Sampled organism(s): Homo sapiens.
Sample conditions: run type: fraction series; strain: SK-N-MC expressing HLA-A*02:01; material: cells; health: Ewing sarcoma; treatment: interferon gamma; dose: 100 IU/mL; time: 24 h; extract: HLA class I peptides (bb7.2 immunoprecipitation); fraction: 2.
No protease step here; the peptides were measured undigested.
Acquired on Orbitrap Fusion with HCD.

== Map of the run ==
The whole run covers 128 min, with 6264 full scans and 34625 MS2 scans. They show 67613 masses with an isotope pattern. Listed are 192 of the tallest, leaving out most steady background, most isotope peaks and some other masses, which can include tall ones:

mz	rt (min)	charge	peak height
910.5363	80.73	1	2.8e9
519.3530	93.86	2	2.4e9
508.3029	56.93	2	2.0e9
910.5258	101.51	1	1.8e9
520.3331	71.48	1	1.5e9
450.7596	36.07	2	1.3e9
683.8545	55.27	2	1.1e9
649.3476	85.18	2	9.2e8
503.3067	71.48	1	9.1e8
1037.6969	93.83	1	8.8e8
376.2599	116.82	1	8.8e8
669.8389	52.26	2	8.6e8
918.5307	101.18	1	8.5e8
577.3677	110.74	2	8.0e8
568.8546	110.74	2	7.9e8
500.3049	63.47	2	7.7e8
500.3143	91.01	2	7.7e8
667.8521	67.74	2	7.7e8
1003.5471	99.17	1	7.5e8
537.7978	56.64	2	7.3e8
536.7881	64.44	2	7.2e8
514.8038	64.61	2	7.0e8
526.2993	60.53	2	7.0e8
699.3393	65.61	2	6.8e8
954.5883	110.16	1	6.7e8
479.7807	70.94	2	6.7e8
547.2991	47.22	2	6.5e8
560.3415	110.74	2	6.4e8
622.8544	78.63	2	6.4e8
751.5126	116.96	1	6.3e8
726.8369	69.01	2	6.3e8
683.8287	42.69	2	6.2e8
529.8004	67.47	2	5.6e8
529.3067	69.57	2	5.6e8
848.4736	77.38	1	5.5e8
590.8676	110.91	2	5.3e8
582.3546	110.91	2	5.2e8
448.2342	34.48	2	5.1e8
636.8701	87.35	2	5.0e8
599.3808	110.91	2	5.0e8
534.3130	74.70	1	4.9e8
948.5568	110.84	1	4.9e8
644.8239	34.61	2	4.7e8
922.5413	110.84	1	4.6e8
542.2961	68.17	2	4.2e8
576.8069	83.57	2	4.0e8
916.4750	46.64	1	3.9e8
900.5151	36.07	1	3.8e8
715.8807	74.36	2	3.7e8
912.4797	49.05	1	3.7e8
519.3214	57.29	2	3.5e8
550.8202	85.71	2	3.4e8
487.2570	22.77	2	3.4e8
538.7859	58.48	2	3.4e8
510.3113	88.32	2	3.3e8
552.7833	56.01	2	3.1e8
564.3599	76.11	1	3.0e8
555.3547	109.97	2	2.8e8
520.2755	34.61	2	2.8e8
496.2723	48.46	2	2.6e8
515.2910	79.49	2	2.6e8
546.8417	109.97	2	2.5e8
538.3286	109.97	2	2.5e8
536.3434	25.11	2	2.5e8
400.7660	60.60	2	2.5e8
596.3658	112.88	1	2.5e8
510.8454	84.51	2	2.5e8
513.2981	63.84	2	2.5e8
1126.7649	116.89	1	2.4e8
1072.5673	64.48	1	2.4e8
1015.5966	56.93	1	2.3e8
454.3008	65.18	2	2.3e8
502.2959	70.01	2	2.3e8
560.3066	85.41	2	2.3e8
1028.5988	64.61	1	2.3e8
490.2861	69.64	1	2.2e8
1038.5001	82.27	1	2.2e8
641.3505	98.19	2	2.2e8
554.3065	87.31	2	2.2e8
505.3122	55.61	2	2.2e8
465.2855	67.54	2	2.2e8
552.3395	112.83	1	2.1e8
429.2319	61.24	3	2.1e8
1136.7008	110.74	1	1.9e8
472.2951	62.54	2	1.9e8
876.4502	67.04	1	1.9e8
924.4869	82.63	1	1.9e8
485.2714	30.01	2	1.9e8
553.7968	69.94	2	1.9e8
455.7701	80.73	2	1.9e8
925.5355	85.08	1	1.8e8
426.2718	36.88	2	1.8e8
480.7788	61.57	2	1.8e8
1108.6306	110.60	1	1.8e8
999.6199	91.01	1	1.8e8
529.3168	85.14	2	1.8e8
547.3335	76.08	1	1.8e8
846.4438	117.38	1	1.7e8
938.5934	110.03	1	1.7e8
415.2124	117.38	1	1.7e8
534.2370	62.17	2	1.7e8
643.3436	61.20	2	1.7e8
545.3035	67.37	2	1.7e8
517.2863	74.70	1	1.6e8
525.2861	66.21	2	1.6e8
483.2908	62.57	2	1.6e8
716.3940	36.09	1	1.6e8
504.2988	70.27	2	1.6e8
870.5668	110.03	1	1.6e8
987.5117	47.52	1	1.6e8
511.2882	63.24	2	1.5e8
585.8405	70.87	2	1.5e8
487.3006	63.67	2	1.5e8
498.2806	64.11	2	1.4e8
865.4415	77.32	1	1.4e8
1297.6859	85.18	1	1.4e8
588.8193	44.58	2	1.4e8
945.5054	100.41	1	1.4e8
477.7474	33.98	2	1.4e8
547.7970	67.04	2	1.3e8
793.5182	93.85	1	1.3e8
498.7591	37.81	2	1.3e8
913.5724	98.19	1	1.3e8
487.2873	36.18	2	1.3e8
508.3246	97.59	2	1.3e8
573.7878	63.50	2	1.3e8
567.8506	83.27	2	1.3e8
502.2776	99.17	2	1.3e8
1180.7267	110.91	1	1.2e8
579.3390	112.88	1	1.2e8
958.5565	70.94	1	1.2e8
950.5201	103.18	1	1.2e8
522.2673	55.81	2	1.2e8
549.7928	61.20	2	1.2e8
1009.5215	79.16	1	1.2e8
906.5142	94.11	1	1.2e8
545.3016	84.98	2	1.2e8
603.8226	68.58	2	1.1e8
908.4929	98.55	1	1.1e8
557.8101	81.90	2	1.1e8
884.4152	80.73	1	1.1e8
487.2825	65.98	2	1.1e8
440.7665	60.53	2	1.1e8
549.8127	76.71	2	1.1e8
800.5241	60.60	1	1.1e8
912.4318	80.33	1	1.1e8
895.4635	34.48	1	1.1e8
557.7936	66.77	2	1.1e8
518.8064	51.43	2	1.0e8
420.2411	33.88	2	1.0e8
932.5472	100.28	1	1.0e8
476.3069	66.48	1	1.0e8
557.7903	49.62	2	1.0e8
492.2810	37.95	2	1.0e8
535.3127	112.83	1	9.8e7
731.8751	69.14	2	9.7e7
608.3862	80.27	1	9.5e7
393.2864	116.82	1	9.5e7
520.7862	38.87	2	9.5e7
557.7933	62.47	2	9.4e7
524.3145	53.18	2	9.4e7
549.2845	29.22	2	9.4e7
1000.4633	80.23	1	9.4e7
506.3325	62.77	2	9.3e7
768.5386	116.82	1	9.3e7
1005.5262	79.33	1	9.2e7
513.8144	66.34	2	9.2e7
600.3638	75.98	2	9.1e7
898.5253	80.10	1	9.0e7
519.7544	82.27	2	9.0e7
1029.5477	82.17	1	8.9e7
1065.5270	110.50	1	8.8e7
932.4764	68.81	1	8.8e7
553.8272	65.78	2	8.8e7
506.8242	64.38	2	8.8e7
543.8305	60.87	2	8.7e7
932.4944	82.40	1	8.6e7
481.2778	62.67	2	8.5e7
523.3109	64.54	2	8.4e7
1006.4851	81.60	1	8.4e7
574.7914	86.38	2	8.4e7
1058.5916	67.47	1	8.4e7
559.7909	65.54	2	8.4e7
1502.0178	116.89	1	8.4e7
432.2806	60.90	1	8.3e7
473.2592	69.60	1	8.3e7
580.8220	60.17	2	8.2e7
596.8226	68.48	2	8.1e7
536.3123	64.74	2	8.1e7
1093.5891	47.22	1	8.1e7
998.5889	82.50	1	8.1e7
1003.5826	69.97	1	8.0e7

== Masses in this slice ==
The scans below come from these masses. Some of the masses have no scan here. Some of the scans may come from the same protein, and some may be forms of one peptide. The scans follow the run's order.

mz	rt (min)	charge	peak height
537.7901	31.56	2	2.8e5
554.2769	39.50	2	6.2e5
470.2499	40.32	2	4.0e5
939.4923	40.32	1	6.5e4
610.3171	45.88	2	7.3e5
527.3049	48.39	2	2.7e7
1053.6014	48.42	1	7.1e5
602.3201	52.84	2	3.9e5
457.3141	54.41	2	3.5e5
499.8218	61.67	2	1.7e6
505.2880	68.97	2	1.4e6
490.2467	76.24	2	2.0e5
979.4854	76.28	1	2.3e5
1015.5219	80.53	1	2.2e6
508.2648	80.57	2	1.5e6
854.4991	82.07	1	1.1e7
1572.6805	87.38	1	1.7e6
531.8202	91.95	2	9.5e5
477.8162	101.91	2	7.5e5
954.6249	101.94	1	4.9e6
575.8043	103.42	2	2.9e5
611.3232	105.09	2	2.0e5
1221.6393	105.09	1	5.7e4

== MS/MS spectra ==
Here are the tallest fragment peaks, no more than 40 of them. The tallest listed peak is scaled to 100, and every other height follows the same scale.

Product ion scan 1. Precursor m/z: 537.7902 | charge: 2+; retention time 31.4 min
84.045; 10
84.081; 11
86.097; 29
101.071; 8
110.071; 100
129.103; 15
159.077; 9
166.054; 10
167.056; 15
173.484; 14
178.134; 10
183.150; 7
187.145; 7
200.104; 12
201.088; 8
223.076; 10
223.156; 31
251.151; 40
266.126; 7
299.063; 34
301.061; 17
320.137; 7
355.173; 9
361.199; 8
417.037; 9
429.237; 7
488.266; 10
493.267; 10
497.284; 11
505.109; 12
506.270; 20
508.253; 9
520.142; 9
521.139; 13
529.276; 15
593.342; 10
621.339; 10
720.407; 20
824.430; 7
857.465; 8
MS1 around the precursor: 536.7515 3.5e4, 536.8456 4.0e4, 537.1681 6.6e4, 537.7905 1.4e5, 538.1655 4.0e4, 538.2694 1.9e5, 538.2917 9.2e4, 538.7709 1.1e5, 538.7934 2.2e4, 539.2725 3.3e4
Matches:
- HLQEIVHQA, 99%
Fragment annotation: [(355.173, "y3+"), (824.430, "y7+"), (251.151, "b2+"), (508.253, "b4+"), (621.339, "b5+"), (720.407, "b6+"), (857.465, "b7+"), (429.237, "b7++"), (493.267, "b8++"), (200.104, "y2-H2O+"), (201.088, "y2-NH3+"), (361.199, "b3-H2O+"), (223.156, "a2+"), (593.342, "a5+"), (529.276, "p-NH3++"), (266.126, "internal HQ"), (84.045, "immonium E-H2O"), (86.097, "immonium L/I"), (101.071, "immonium Q"), (110.071, "immonium H")]

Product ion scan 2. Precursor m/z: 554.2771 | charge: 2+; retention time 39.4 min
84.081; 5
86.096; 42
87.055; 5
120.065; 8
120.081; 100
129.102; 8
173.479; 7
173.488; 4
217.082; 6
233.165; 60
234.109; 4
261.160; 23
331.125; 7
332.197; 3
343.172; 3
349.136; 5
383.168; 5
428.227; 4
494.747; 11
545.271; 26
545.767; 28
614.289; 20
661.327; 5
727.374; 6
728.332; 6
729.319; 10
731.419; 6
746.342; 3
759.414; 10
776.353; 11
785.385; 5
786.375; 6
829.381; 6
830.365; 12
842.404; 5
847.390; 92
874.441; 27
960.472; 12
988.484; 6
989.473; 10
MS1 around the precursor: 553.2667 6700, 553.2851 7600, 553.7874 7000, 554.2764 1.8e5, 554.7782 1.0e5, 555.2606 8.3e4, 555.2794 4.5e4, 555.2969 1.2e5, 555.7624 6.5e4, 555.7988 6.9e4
Matches:
- FLADRGVDNT, 99%
Fragment annotation: [(120.065, "y1+"), (234.109, "y2+"), (349.136, "y3+"), (661.327, "y6+"), (776.353, "y7+"), (847.390, "y8+"), (960.472, "y9+"), (261.160, "b2+"), (332.197, "b3+"), (759.414, "b7+"), (874.441, "b8+"), (988.484, "b9+"), (494.747, "b9++"), (217.082, "y2-NH3+"), (331.125, "y3-H2O+"), (829.381, "y8-H2O+"), (830.365, "y8-NH3+"), (233.165, "a2+"), (731.419, "a7+"), (545.271, "p-H2O++"), (545.767, "p-NH3++"), (343.172, "internal ADR"), (428.227, "internal DRGV"), (86.096, "immonium L/I"), (87.055, "immonium N"), (120.081, "immonium F")]

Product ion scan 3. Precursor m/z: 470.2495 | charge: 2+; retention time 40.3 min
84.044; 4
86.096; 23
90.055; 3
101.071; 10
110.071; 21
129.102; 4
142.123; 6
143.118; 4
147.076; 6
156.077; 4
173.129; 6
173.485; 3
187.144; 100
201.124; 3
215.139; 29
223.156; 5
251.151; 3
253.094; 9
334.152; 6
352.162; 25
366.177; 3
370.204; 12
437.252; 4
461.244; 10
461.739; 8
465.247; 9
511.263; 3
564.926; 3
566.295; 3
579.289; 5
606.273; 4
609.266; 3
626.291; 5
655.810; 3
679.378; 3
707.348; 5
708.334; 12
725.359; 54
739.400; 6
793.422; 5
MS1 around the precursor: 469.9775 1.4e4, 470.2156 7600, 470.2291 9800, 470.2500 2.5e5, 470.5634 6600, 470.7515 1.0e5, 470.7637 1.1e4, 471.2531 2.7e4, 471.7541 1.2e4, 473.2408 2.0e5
Matches:
- TIVDHINGA, 99%
Fragment annotation: [(90.055, "y1+"), (147.076, "y2+"), (511.263, "y5+"), (626.291, "y6+"), (725.359, "y7+"), (215.139, "b2+"), (566.295, "b5+"), (679.378, "b6+"), (793.422, "b7+"), (609.266, "y6-NH3+"), (707.348, "y7-H2O+"), (708.334, "y7-NH3+"), (187.144, "a2+"), (461.244, "p-H2O++"), (461.739, "p-NH3++"), (223.156, "internal HI-CO"), (251.151, "internal HI"), (253.094, "internal DH"), (352.162, "internal VDH"), (366.177, "internal DHI"), (465.247, "internal IVDH"), (86.096, "immonium L/I"), (110.071, "immonium H")]

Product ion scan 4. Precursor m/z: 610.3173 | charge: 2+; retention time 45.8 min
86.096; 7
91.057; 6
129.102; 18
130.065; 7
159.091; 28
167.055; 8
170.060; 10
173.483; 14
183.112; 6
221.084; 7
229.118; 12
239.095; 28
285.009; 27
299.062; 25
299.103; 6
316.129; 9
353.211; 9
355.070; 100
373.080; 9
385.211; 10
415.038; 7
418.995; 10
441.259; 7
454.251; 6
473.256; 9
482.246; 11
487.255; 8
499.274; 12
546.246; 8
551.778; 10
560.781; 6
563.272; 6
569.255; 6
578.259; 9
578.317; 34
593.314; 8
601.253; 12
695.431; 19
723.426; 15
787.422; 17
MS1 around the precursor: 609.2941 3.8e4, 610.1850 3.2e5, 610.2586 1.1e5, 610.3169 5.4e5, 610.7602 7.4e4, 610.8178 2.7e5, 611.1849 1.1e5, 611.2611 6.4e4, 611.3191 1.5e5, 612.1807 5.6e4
Matches:
- RM[Oxidation]NQKLWEV, 80%
Fragment annotation: [(546.246, "b4+"), (787.422, "b6+"), (487.255, "b7++"), (551.778, "b8++"), (229.118, "y2-H2O+"), (482.246, "b4-CH4SO+"), (723.426, "b6-CH4SO+"), (385.211, "b6-H2O++"), (578.317, "p-CH4SO++"), (86.096, "immonium L/I"), (159.091, "immonium W")]

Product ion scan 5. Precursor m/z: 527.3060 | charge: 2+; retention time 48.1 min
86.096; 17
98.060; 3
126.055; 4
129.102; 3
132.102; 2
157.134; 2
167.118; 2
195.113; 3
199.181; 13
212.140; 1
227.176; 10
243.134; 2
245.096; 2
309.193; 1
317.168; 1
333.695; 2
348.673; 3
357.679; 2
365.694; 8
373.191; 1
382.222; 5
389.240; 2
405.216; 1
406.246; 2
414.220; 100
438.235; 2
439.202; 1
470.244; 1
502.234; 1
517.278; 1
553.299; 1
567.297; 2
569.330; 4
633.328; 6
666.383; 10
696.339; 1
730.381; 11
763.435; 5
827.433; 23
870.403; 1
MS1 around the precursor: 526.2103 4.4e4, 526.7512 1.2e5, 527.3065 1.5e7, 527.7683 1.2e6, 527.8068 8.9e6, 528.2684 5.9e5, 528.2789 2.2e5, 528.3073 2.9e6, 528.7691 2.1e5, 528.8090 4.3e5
Matches:
- LLPPPM[Oxidation]KEL, 99%
Fragment annotation: [(132.102, "y1+"), (389.240, "y3+"), (633.328, "y5+"), (317.168, "y5++"), (730.381, "y6+"), (365.694, "y6++"), (827.433, "y7+"), (414.220, "y7++"), (227.176, "b2+"), (243.134, "y2-H2O+"), (569.330, "y5-CH4SO+"), (666.383, "y6-CH4SO+"), (333.695, "y6-CH4SO++"), (763.435, "y7-CH4SO+"), (382.222, "y7-CH4SO++"), (405.216, "y7-H2O++"), (199.181, "a2+"), (167.118, "internal PP-CO"), (195.113, "internal PP"), (245.096, "internal PM[Oxidation]"), (373.191, "internal PM[Oxidation]K"), (439.202, "internal PPPM[Oxidation]"), (470.244, "internal PPM[Oxidation]K"), (502.234, "internal PM[Oxidation]KE"), (567.297, "internal PPPM[Oxidation]K"), (696.339, "internal PPPM[Oxidation]KE"), (86.096, "immonium L/I")]

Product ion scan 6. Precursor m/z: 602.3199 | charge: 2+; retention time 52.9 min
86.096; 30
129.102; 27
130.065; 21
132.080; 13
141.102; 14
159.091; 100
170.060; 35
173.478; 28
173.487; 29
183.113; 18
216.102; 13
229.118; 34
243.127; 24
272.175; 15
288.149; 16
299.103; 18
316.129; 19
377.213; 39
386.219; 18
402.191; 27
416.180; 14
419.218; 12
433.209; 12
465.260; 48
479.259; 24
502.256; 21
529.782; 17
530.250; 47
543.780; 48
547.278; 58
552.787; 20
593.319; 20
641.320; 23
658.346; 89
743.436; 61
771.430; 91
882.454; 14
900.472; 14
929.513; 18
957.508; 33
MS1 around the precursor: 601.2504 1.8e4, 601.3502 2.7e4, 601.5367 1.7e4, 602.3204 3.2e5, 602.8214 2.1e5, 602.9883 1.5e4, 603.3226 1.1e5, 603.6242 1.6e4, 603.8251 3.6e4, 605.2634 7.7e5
Matches:
- RMNQKLWEV, 98%
Fragment annotation: [(433.209, "y3+"), (288.149, "b2+"), (402.191, "b3+"), (530.250, "b4+"), (658.346, "b5+"), (771.430, "b6+"), (386.219, "b6++"), (957.508, "b7+"), (479.259, "b7++"), (543.780, "b8++"), (229.118, "y2-H2O+"), (641.320, "b5-NH3+"), (377.213, "b6-H2O++"), (502.256, "a4+"), (743.436, "a6+"), (929.513, "a7+"), (593.319, "p-H2O++"), (316.129, "internal WE"), (86.096, "immonium L/I"), (159.091, "immonium W")]

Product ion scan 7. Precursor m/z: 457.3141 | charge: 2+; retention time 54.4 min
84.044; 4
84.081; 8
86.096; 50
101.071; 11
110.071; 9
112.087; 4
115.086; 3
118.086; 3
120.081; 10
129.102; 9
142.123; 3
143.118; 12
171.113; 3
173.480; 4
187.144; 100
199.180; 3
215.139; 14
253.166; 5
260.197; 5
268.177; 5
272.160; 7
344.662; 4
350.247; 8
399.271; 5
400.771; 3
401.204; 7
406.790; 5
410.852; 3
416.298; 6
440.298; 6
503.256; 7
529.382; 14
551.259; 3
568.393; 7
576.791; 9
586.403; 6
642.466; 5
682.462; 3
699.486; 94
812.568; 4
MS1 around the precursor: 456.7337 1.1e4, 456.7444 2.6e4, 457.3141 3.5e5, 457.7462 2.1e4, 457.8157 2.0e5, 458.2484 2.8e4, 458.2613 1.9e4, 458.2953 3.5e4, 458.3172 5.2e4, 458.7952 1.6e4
Matches:
- TLGLIRKL, 99%
Fragment annotation: [(260.197, "y2+"), (416.298, "y3+"), (529.382, "y4+"), (642.466, "y5+"), (699.486, "y6+"), (350.247, "y6++"), (812.568, "y7+"), (406.790, "y7++"), (215.139, "b2+"), (272.160, "b3+"), (399.271, "y3-NH3+"), (682.462, "y6-NH3+"), (187.144, "a2+"), (143.118, "internal LG-CO"), (171.113, "internal LG"), (440.298, "internal GLIR"), (84.081, "immonium K-NH3"), (86.096, "immonium L/I"), (112.087, "immonium R-NH3")]

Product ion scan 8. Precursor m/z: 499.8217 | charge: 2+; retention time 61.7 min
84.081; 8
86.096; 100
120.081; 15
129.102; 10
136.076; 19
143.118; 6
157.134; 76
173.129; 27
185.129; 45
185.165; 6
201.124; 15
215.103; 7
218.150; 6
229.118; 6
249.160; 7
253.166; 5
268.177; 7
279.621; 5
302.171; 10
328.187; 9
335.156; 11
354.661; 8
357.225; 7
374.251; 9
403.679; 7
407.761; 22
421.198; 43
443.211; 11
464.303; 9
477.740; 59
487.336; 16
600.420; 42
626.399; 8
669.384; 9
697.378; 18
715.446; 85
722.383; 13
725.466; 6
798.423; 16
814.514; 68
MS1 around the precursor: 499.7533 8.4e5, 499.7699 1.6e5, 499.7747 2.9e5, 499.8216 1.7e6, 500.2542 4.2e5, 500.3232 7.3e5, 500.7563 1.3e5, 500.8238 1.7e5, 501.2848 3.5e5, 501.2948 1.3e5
Matches:
- ALVDLIRKA, 99%
Fragment annotation: [(218.150, "y2+"), (374.251, "y3+"), (487.336, "y4+"), (600.420, "y5+"), (715.446, "y6+"), (814.514, "y7+"), (407.761, "y7++"), (464.303, "y8++"), (185.129, "b2+"), (201.124, "y2-NH3+"), (357.225, "y3-NH3+"), (157.134, "a2+"), (215.103, "internal VD"), (229.118, "internal DL"), (328.187, "internal LVD"), (84.081, "immonium K-NH3"), (86.096, "immonium L/I")]

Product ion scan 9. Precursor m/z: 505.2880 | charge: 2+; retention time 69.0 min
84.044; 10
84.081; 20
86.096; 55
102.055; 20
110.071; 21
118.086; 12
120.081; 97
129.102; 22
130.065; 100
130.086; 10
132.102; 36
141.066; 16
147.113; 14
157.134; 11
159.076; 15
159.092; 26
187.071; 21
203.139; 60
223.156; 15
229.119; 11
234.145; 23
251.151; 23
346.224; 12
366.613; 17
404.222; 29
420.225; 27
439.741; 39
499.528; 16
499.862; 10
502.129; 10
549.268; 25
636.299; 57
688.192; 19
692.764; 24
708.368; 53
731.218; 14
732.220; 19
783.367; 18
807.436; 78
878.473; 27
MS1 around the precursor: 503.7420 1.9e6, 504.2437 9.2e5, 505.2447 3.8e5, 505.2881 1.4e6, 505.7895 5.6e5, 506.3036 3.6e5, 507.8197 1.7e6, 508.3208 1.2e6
Matches:
- HLLSAEGVAL, 90%
Fragment annotation: [(132.102, "y1+"), (203.139, "y2+"), (251.151, "b2+"), (708.368, "b7+"), (807.436, "b8+"), (404.222, "b8++"), (878.473, "b9+"), (439.741, "b9++"), (346.224, "b3-H2O+"), (223.156, "a2+"), (84.044, "immonium E-H2O"), (86.096, "immonium L/I"), (102.055, "immonium E"), (110.071, "immonium H")]

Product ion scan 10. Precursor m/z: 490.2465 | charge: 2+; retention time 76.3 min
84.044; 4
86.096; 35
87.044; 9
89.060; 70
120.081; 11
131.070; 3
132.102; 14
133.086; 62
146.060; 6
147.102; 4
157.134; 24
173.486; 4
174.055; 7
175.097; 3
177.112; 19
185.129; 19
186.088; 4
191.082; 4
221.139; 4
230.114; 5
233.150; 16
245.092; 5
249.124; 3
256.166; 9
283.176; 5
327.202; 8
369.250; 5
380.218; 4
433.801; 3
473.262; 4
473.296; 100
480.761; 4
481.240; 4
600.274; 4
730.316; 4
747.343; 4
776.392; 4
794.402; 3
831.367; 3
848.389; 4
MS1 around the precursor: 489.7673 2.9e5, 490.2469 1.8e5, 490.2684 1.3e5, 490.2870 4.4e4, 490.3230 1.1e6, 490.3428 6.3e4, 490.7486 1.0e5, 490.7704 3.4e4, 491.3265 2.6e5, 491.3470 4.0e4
Matches:
- GQNNSVFTL, 99%
Fragment annotation: [(132.102, "y1+"), (233.150, "y2+"), (380.218, "y3+"), (794.402, "y7+"), (186.088, "b2+"), (600.274, "b6+"), (747.343, "b7+"), (848.389, "b8+"), (776.392, "y7-H2O+"), (730.316, "b7-NH3+"), (831.367, "b8-NH3+"), (481.240, "p-H2O++"), (84.044, "immonium Q-NH3"), (86.096, "immonium L/I"), (120.081, "immonium F")]

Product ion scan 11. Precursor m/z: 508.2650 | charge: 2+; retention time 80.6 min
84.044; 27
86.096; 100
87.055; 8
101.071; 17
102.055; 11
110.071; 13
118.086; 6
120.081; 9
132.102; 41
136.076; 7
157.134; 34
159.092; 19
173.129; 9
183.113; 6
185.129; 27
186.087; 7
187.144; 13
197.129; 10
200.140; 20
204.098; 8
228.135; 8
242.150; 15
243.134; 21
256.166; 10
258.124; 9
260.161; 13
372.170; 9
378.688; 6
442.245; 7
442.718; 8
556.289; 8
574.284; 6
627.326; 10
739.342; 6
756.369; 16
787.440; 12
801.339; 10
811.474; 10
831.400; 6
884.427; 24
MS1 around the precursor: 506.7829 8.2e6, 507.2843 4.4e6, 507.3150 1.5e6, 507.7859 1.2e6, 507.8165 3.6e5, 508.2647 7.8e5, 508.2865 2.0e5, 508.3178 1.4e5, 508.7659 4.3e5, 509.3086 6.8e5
Matches:
- ALAWNAEQL, 99%
Fragment annotation: [(132.102, "y1+"), (260.161, "y2+"), (574.284, "y5+"), (831.400, "y7+"), (185.129, "b2+"), (256.166, "b3+"), (442.245, "b4+"), (556.289, "b5+"), (627.326, "b6+"), (756.369, "b7+"), (884.427, "b8+"), (242.150, "y2-H2O+"), (243.134, "y2-NH3+"), (739.342, "b7-NH3+"), (157.134, "a2+"), (186.087, "internal NA"), (258.124, "internal AW"), (372.170, "internal AWN"), (84.044, "immonium E-H2O"), (86.096, "immonium L/I"), (87.055, "immonium N"), (101.071, "immonium Q"), (102.055, "immonium E"), (159.092, "immonium W")]

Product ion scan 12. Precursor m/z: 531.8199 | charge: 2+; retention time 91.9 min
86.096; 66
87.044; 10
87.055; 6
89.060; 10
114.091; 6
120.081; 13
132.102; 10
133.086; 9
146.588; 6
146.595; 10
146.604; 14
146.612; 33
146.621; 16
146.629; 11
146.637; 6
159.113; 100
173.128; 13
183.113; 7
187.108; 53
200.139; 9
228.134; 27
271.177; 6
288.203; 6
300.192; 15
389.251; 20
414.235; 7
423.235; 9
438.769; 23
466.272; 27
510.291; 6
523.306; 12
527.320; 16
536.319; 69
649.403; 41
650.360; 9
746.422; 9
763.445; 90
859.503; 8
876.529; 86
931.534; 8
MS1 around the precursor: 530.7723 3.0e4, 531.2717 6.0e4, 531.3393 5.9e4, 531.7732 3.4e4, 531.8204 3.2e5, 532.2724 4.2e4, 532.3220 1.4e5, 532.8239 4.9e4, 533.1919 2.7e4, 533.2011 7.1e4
Matches:
- SVLNLFTRI, 99%
Fragment annotation: [(132.102, "y1+"), (288.203, "y2+"), (389.251, "y3+"), (536.319, "y4+"), (649.403, "y5+"), (763.445, "y6+"), (876.529, "y7+"), (438.769, "y7++"), (187.108, "b2+"), (300.192, "b3+"), (414.235, "b4+"), (527.320, "b5+"), (931.534, "b8+"), (466.272, "b8++"), (114.091, "y1-H2O+"), (271.177, "y2-NH3+"), (746.422, "y6-NH3+"), (859.503, "y7-NH3+"), (510.291, "b5-NH3+"), (159.113, "a2+"), (523.306, "p-NH3++"), (200.139, "internal LN-CO"), (228.134, "internal LN"), (86.096, "immonium L/I"), (87.055, "immonium N"), (120.081, "immonium F")]

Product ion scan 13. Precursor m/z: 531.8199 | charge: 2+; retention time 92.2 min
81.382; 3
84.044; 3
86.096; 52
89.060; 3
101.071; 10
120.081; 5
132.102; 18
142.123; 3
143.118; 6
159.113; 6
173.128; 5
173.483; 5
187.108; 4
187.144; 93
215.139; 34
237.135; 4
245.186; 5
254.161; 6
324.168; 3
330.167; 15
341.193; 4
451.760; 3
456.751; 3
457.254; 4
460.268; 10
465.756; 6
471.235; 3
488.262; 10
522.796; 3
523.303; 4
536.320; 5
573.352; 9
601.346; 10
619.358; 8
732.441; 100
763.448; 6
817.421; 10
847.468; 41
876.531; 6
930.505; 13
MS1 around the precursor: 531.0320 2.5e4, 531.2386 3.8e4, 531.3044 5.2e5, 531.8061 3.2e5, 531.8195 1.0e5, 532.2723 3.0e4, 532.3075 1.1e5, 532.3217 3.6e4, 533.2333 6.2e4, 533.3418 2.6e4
Matches:
- VSLNLRTFL, 60%
Fragment annotation: [(132.102, "y1+"), (536.320, "y4+"), (763.448, "y6+"), (876.531, "y7+"), (187.108, "b2+"), (159.113, "a2+"), (523.303, "p-NH3++"), (86.096, "immonium L/I"), (120.081, "immonium F")]
Another precursor seems to contribute: TLDPRSFLL, charge 2, m/z 531.30; its peaks: b2+ 215.139, y2+ 245.186, b3+ 330.167, y6+ 732.441, b7+ 817.421, y7+ 847.468, b8+ 930.505

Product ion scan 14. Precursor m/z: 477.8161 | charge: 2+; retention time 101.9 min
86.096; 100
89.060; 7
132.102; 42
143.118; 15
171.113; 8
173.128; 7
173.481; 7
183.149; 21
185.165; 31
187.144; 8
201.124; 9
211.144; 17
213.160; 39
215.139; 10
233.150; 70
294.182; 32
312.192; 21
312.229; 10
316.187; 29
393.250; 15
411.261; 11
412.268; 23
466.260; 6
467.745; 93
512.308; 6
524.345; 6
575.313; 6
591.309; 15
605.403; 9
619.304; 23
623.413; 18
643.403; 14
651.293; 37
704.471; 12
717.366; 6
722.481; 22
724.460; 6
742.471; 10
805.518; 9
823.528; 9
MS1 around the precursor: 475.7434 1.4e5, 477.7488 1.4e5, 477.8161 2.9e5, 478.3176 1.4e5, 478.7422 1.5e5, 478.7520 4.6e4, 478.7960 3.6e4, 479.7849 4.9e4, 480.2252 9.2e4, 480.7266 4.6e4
Matches:
- IVVPITVTL, 99%
Fragment annotation: [(132.102, "y1+"), (233.150, "y2+"), (643.403, "y6+"), (742.471, "y7+"), (213.160, "b2+"), (312.229, "b3+"), (623.413, "b6+"), (722.481, "b7+"), (823.528, "b8+"), (215.139, "y2-H2O+"), (724.460, "y7-H2O+"), (605.403, "b6-H2O+"), (704.471, "b7-H2O+"), (805.518, "b8-H2O+"), (185.165, "a2+"), (173.128, "internal TV-CO"), (183.149, "internal PI-CO"), (201.124, "internal TV"), (211.144, "internal PI"), (294.182, "internal PIT-H2O"), (312.192, "internal PIT"), (411.261, "internal VPIT"), (512.308, "internal PITVT"), (86.096, "immonium L/I")]

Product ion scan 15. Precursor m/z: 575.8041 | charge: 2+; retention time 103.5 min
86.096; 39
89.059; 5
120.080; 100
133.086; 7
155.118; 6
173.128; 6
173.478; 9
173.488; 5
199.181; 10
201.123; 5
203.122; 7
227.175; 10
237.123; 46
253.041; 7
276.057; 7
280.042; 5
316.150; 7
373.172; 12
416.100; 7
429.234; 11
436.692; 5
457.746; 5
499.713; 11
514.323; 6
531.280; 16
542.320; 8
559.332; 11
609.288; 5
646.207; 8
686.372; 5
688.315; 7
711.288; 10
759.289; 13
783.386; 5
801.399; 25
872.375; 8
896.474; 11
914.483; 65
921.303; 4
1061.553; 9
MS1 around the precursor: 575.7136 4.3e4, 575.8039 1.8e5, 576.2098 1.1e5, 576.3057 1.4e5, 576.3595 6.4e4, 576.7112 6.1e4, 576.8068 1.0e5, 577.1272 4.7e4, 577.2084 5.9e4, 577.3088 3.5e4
Matches:
- LLSDLGSDIFA, 99%
Fragment annotation: [(237.123, "y2+"), (609.288, "y6+"), (227.175, "b2+"), (429.234, "b4+"), (542.320, "b5+"), (686.372, "b7+"), (801.399, "b8+"), (914.483, "b9+"), (1061.553, "b10+"), (783.386, "b8-H2O+"), (896.474, "b9-H2O+"), (199.181, "a2+"), (514.323, "a5+"), (173.128, "internal LS-CO"), (201.123, "internal LS"), (316.150, "internal LSD"), (373.172, "internal SDLG"), (86.096, "immonium L/I"), (120.080, "immonium F")]

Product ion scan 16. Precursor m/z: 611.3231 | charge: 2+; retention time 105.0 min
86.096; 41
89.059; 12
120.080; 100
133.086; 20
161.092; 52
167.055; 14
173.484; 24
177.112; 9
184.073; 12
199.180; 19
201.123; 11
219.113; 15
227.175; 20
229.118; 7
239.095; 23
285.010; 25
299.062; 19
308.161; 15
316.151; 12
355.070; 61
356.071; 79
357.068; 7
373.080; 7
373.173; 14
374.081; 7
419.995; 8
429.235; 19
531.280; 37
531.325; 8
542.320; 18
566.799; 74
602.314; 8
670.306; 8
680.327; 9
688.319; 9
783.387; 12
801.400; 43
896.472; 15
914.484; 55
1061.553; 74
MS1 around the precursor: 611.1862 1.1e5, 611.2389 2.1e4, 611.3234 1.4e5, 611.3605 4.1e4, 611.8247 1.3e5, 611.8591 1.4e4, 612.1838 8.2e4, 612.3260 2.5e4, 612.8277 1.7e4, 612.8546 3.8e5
Compared with scan 15, this peptide measures about 71.04 Da heavier. Shared peaks include scan 15's b2+, b4+, b5+, b8+, b9+ and b10+. Shifted by that mass: scan 15's y2+ to 308.161 (y3+ here), y6+ to 680.327 (y7+ here).
Matches:
- LLSDLGSDIFAA, 99%
Fragment annotation: [(161.092, "y2+"), (308.161, "y3+"), (680.327, "y7+"), (227.175, "b2+"), (429.235, "b4+"), (542.320, "b5+"), (801.400, "b8+"), (914.484, "b9+"), (1061.553, "b10+"), (783.387, "b8-H2O+"), (896.472, "b9-H2O+"), (199.180, "a2+"), (602.314, "p-H2O++"), (201.123, "internal LS"), (219.113, "internal FA"), (229.118, "internal DL"), (316.151, "internal LSD"), (373.173, "internal SDLG"), (86.096, "immonium L/I"), (120.080, "immonium F")]

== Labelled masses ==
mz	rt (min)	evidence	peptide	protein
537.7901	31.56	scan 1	HLQEIVHQA	ZFYVE26
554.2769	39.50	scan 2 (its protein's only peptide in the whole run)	FLADRGVDNT	C1QBP (rests on one peptide)
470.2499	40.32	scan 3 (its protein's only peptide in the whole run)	TIVDHINGA	MB21D2 (rests on one peptide)
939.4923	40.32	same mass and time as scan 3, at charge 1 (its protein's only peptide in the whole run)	TIVDHINGA	MB21D2 (rests on one peptide)
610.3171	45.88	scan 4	RM[Oxidation]NQKLWEV (uncertain)	FBXW8, if the peptide is right
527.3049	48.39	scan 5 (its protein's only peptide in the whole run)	LLPPPM[Oxidation]KEL	EIF5B (rests on one peptide)
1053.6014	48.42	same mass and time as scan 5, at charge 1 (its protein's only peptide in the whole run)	LLPPPM[Oxidation]KEL	EIF5B (rests on one peptide)
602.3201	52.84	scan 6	RMNQKLWEV	FBXW8
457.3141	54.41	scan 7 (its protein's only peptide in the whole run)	TLGLIRKL	EXOSC3 (rests on one peptide)
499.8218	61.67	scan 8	ALVDLIRKA	ZFYVE26
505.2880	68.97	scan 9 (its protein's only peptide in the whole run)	HLLSAEGVAL	CEP164 (rests on one peptide)
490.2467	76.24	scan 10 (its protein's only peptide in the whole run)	GQNNSVFTL	VPS25 (rests on one peptide)
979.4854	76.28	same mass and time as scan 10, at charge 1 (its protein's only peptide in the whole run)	GQNNSVFTL	VPS25 (rests on one peptide)
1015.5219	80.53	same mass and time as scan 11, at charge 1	ALAWNAEQL	FZR1
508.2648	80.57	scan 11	ALAWNAEQL	FZR1
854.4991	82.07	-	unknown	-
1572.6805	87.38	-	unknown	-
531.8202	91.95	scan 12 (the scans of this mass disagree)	SVLNLFTRI	FZR1
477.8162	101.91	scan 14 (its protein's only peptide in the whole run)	IVVPITVTL	RAMP1 (rests on one peptide)
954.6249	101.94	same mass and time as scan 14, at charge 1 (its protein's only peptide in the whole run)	IVVPITVTL	RAMP1 (rests on one peptide)
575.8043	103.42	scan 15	LLSDLGSDIFA	AGFG1
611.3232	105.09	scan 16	LLSDLGSDIFAA	AGFG1
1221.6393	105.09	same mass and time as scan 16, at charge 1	LLSDLGSDIFAA	AGFG1

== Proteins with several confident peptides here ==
- Scans 1 and 8: 2 peptides of Zinc finger FYVE domain-containing protein 26 (ZFYVE26, Q68DK2). These scans cover residues 192-200 and 1745-1753 of its 2539 residues.
- Scans 11 and 12: 2 peptides of Fizzy-related protein homolog (FZR1, Q9UM11). These scans cover residues 276-284 and 487-495 of its 496 residues.
- Scans 15 and 16: 2 peptides of Arf-GAP domain and FG repeat-containing protein 1 (AGFG1, P52594). These scans cover residues 199-210 of its 562 residues.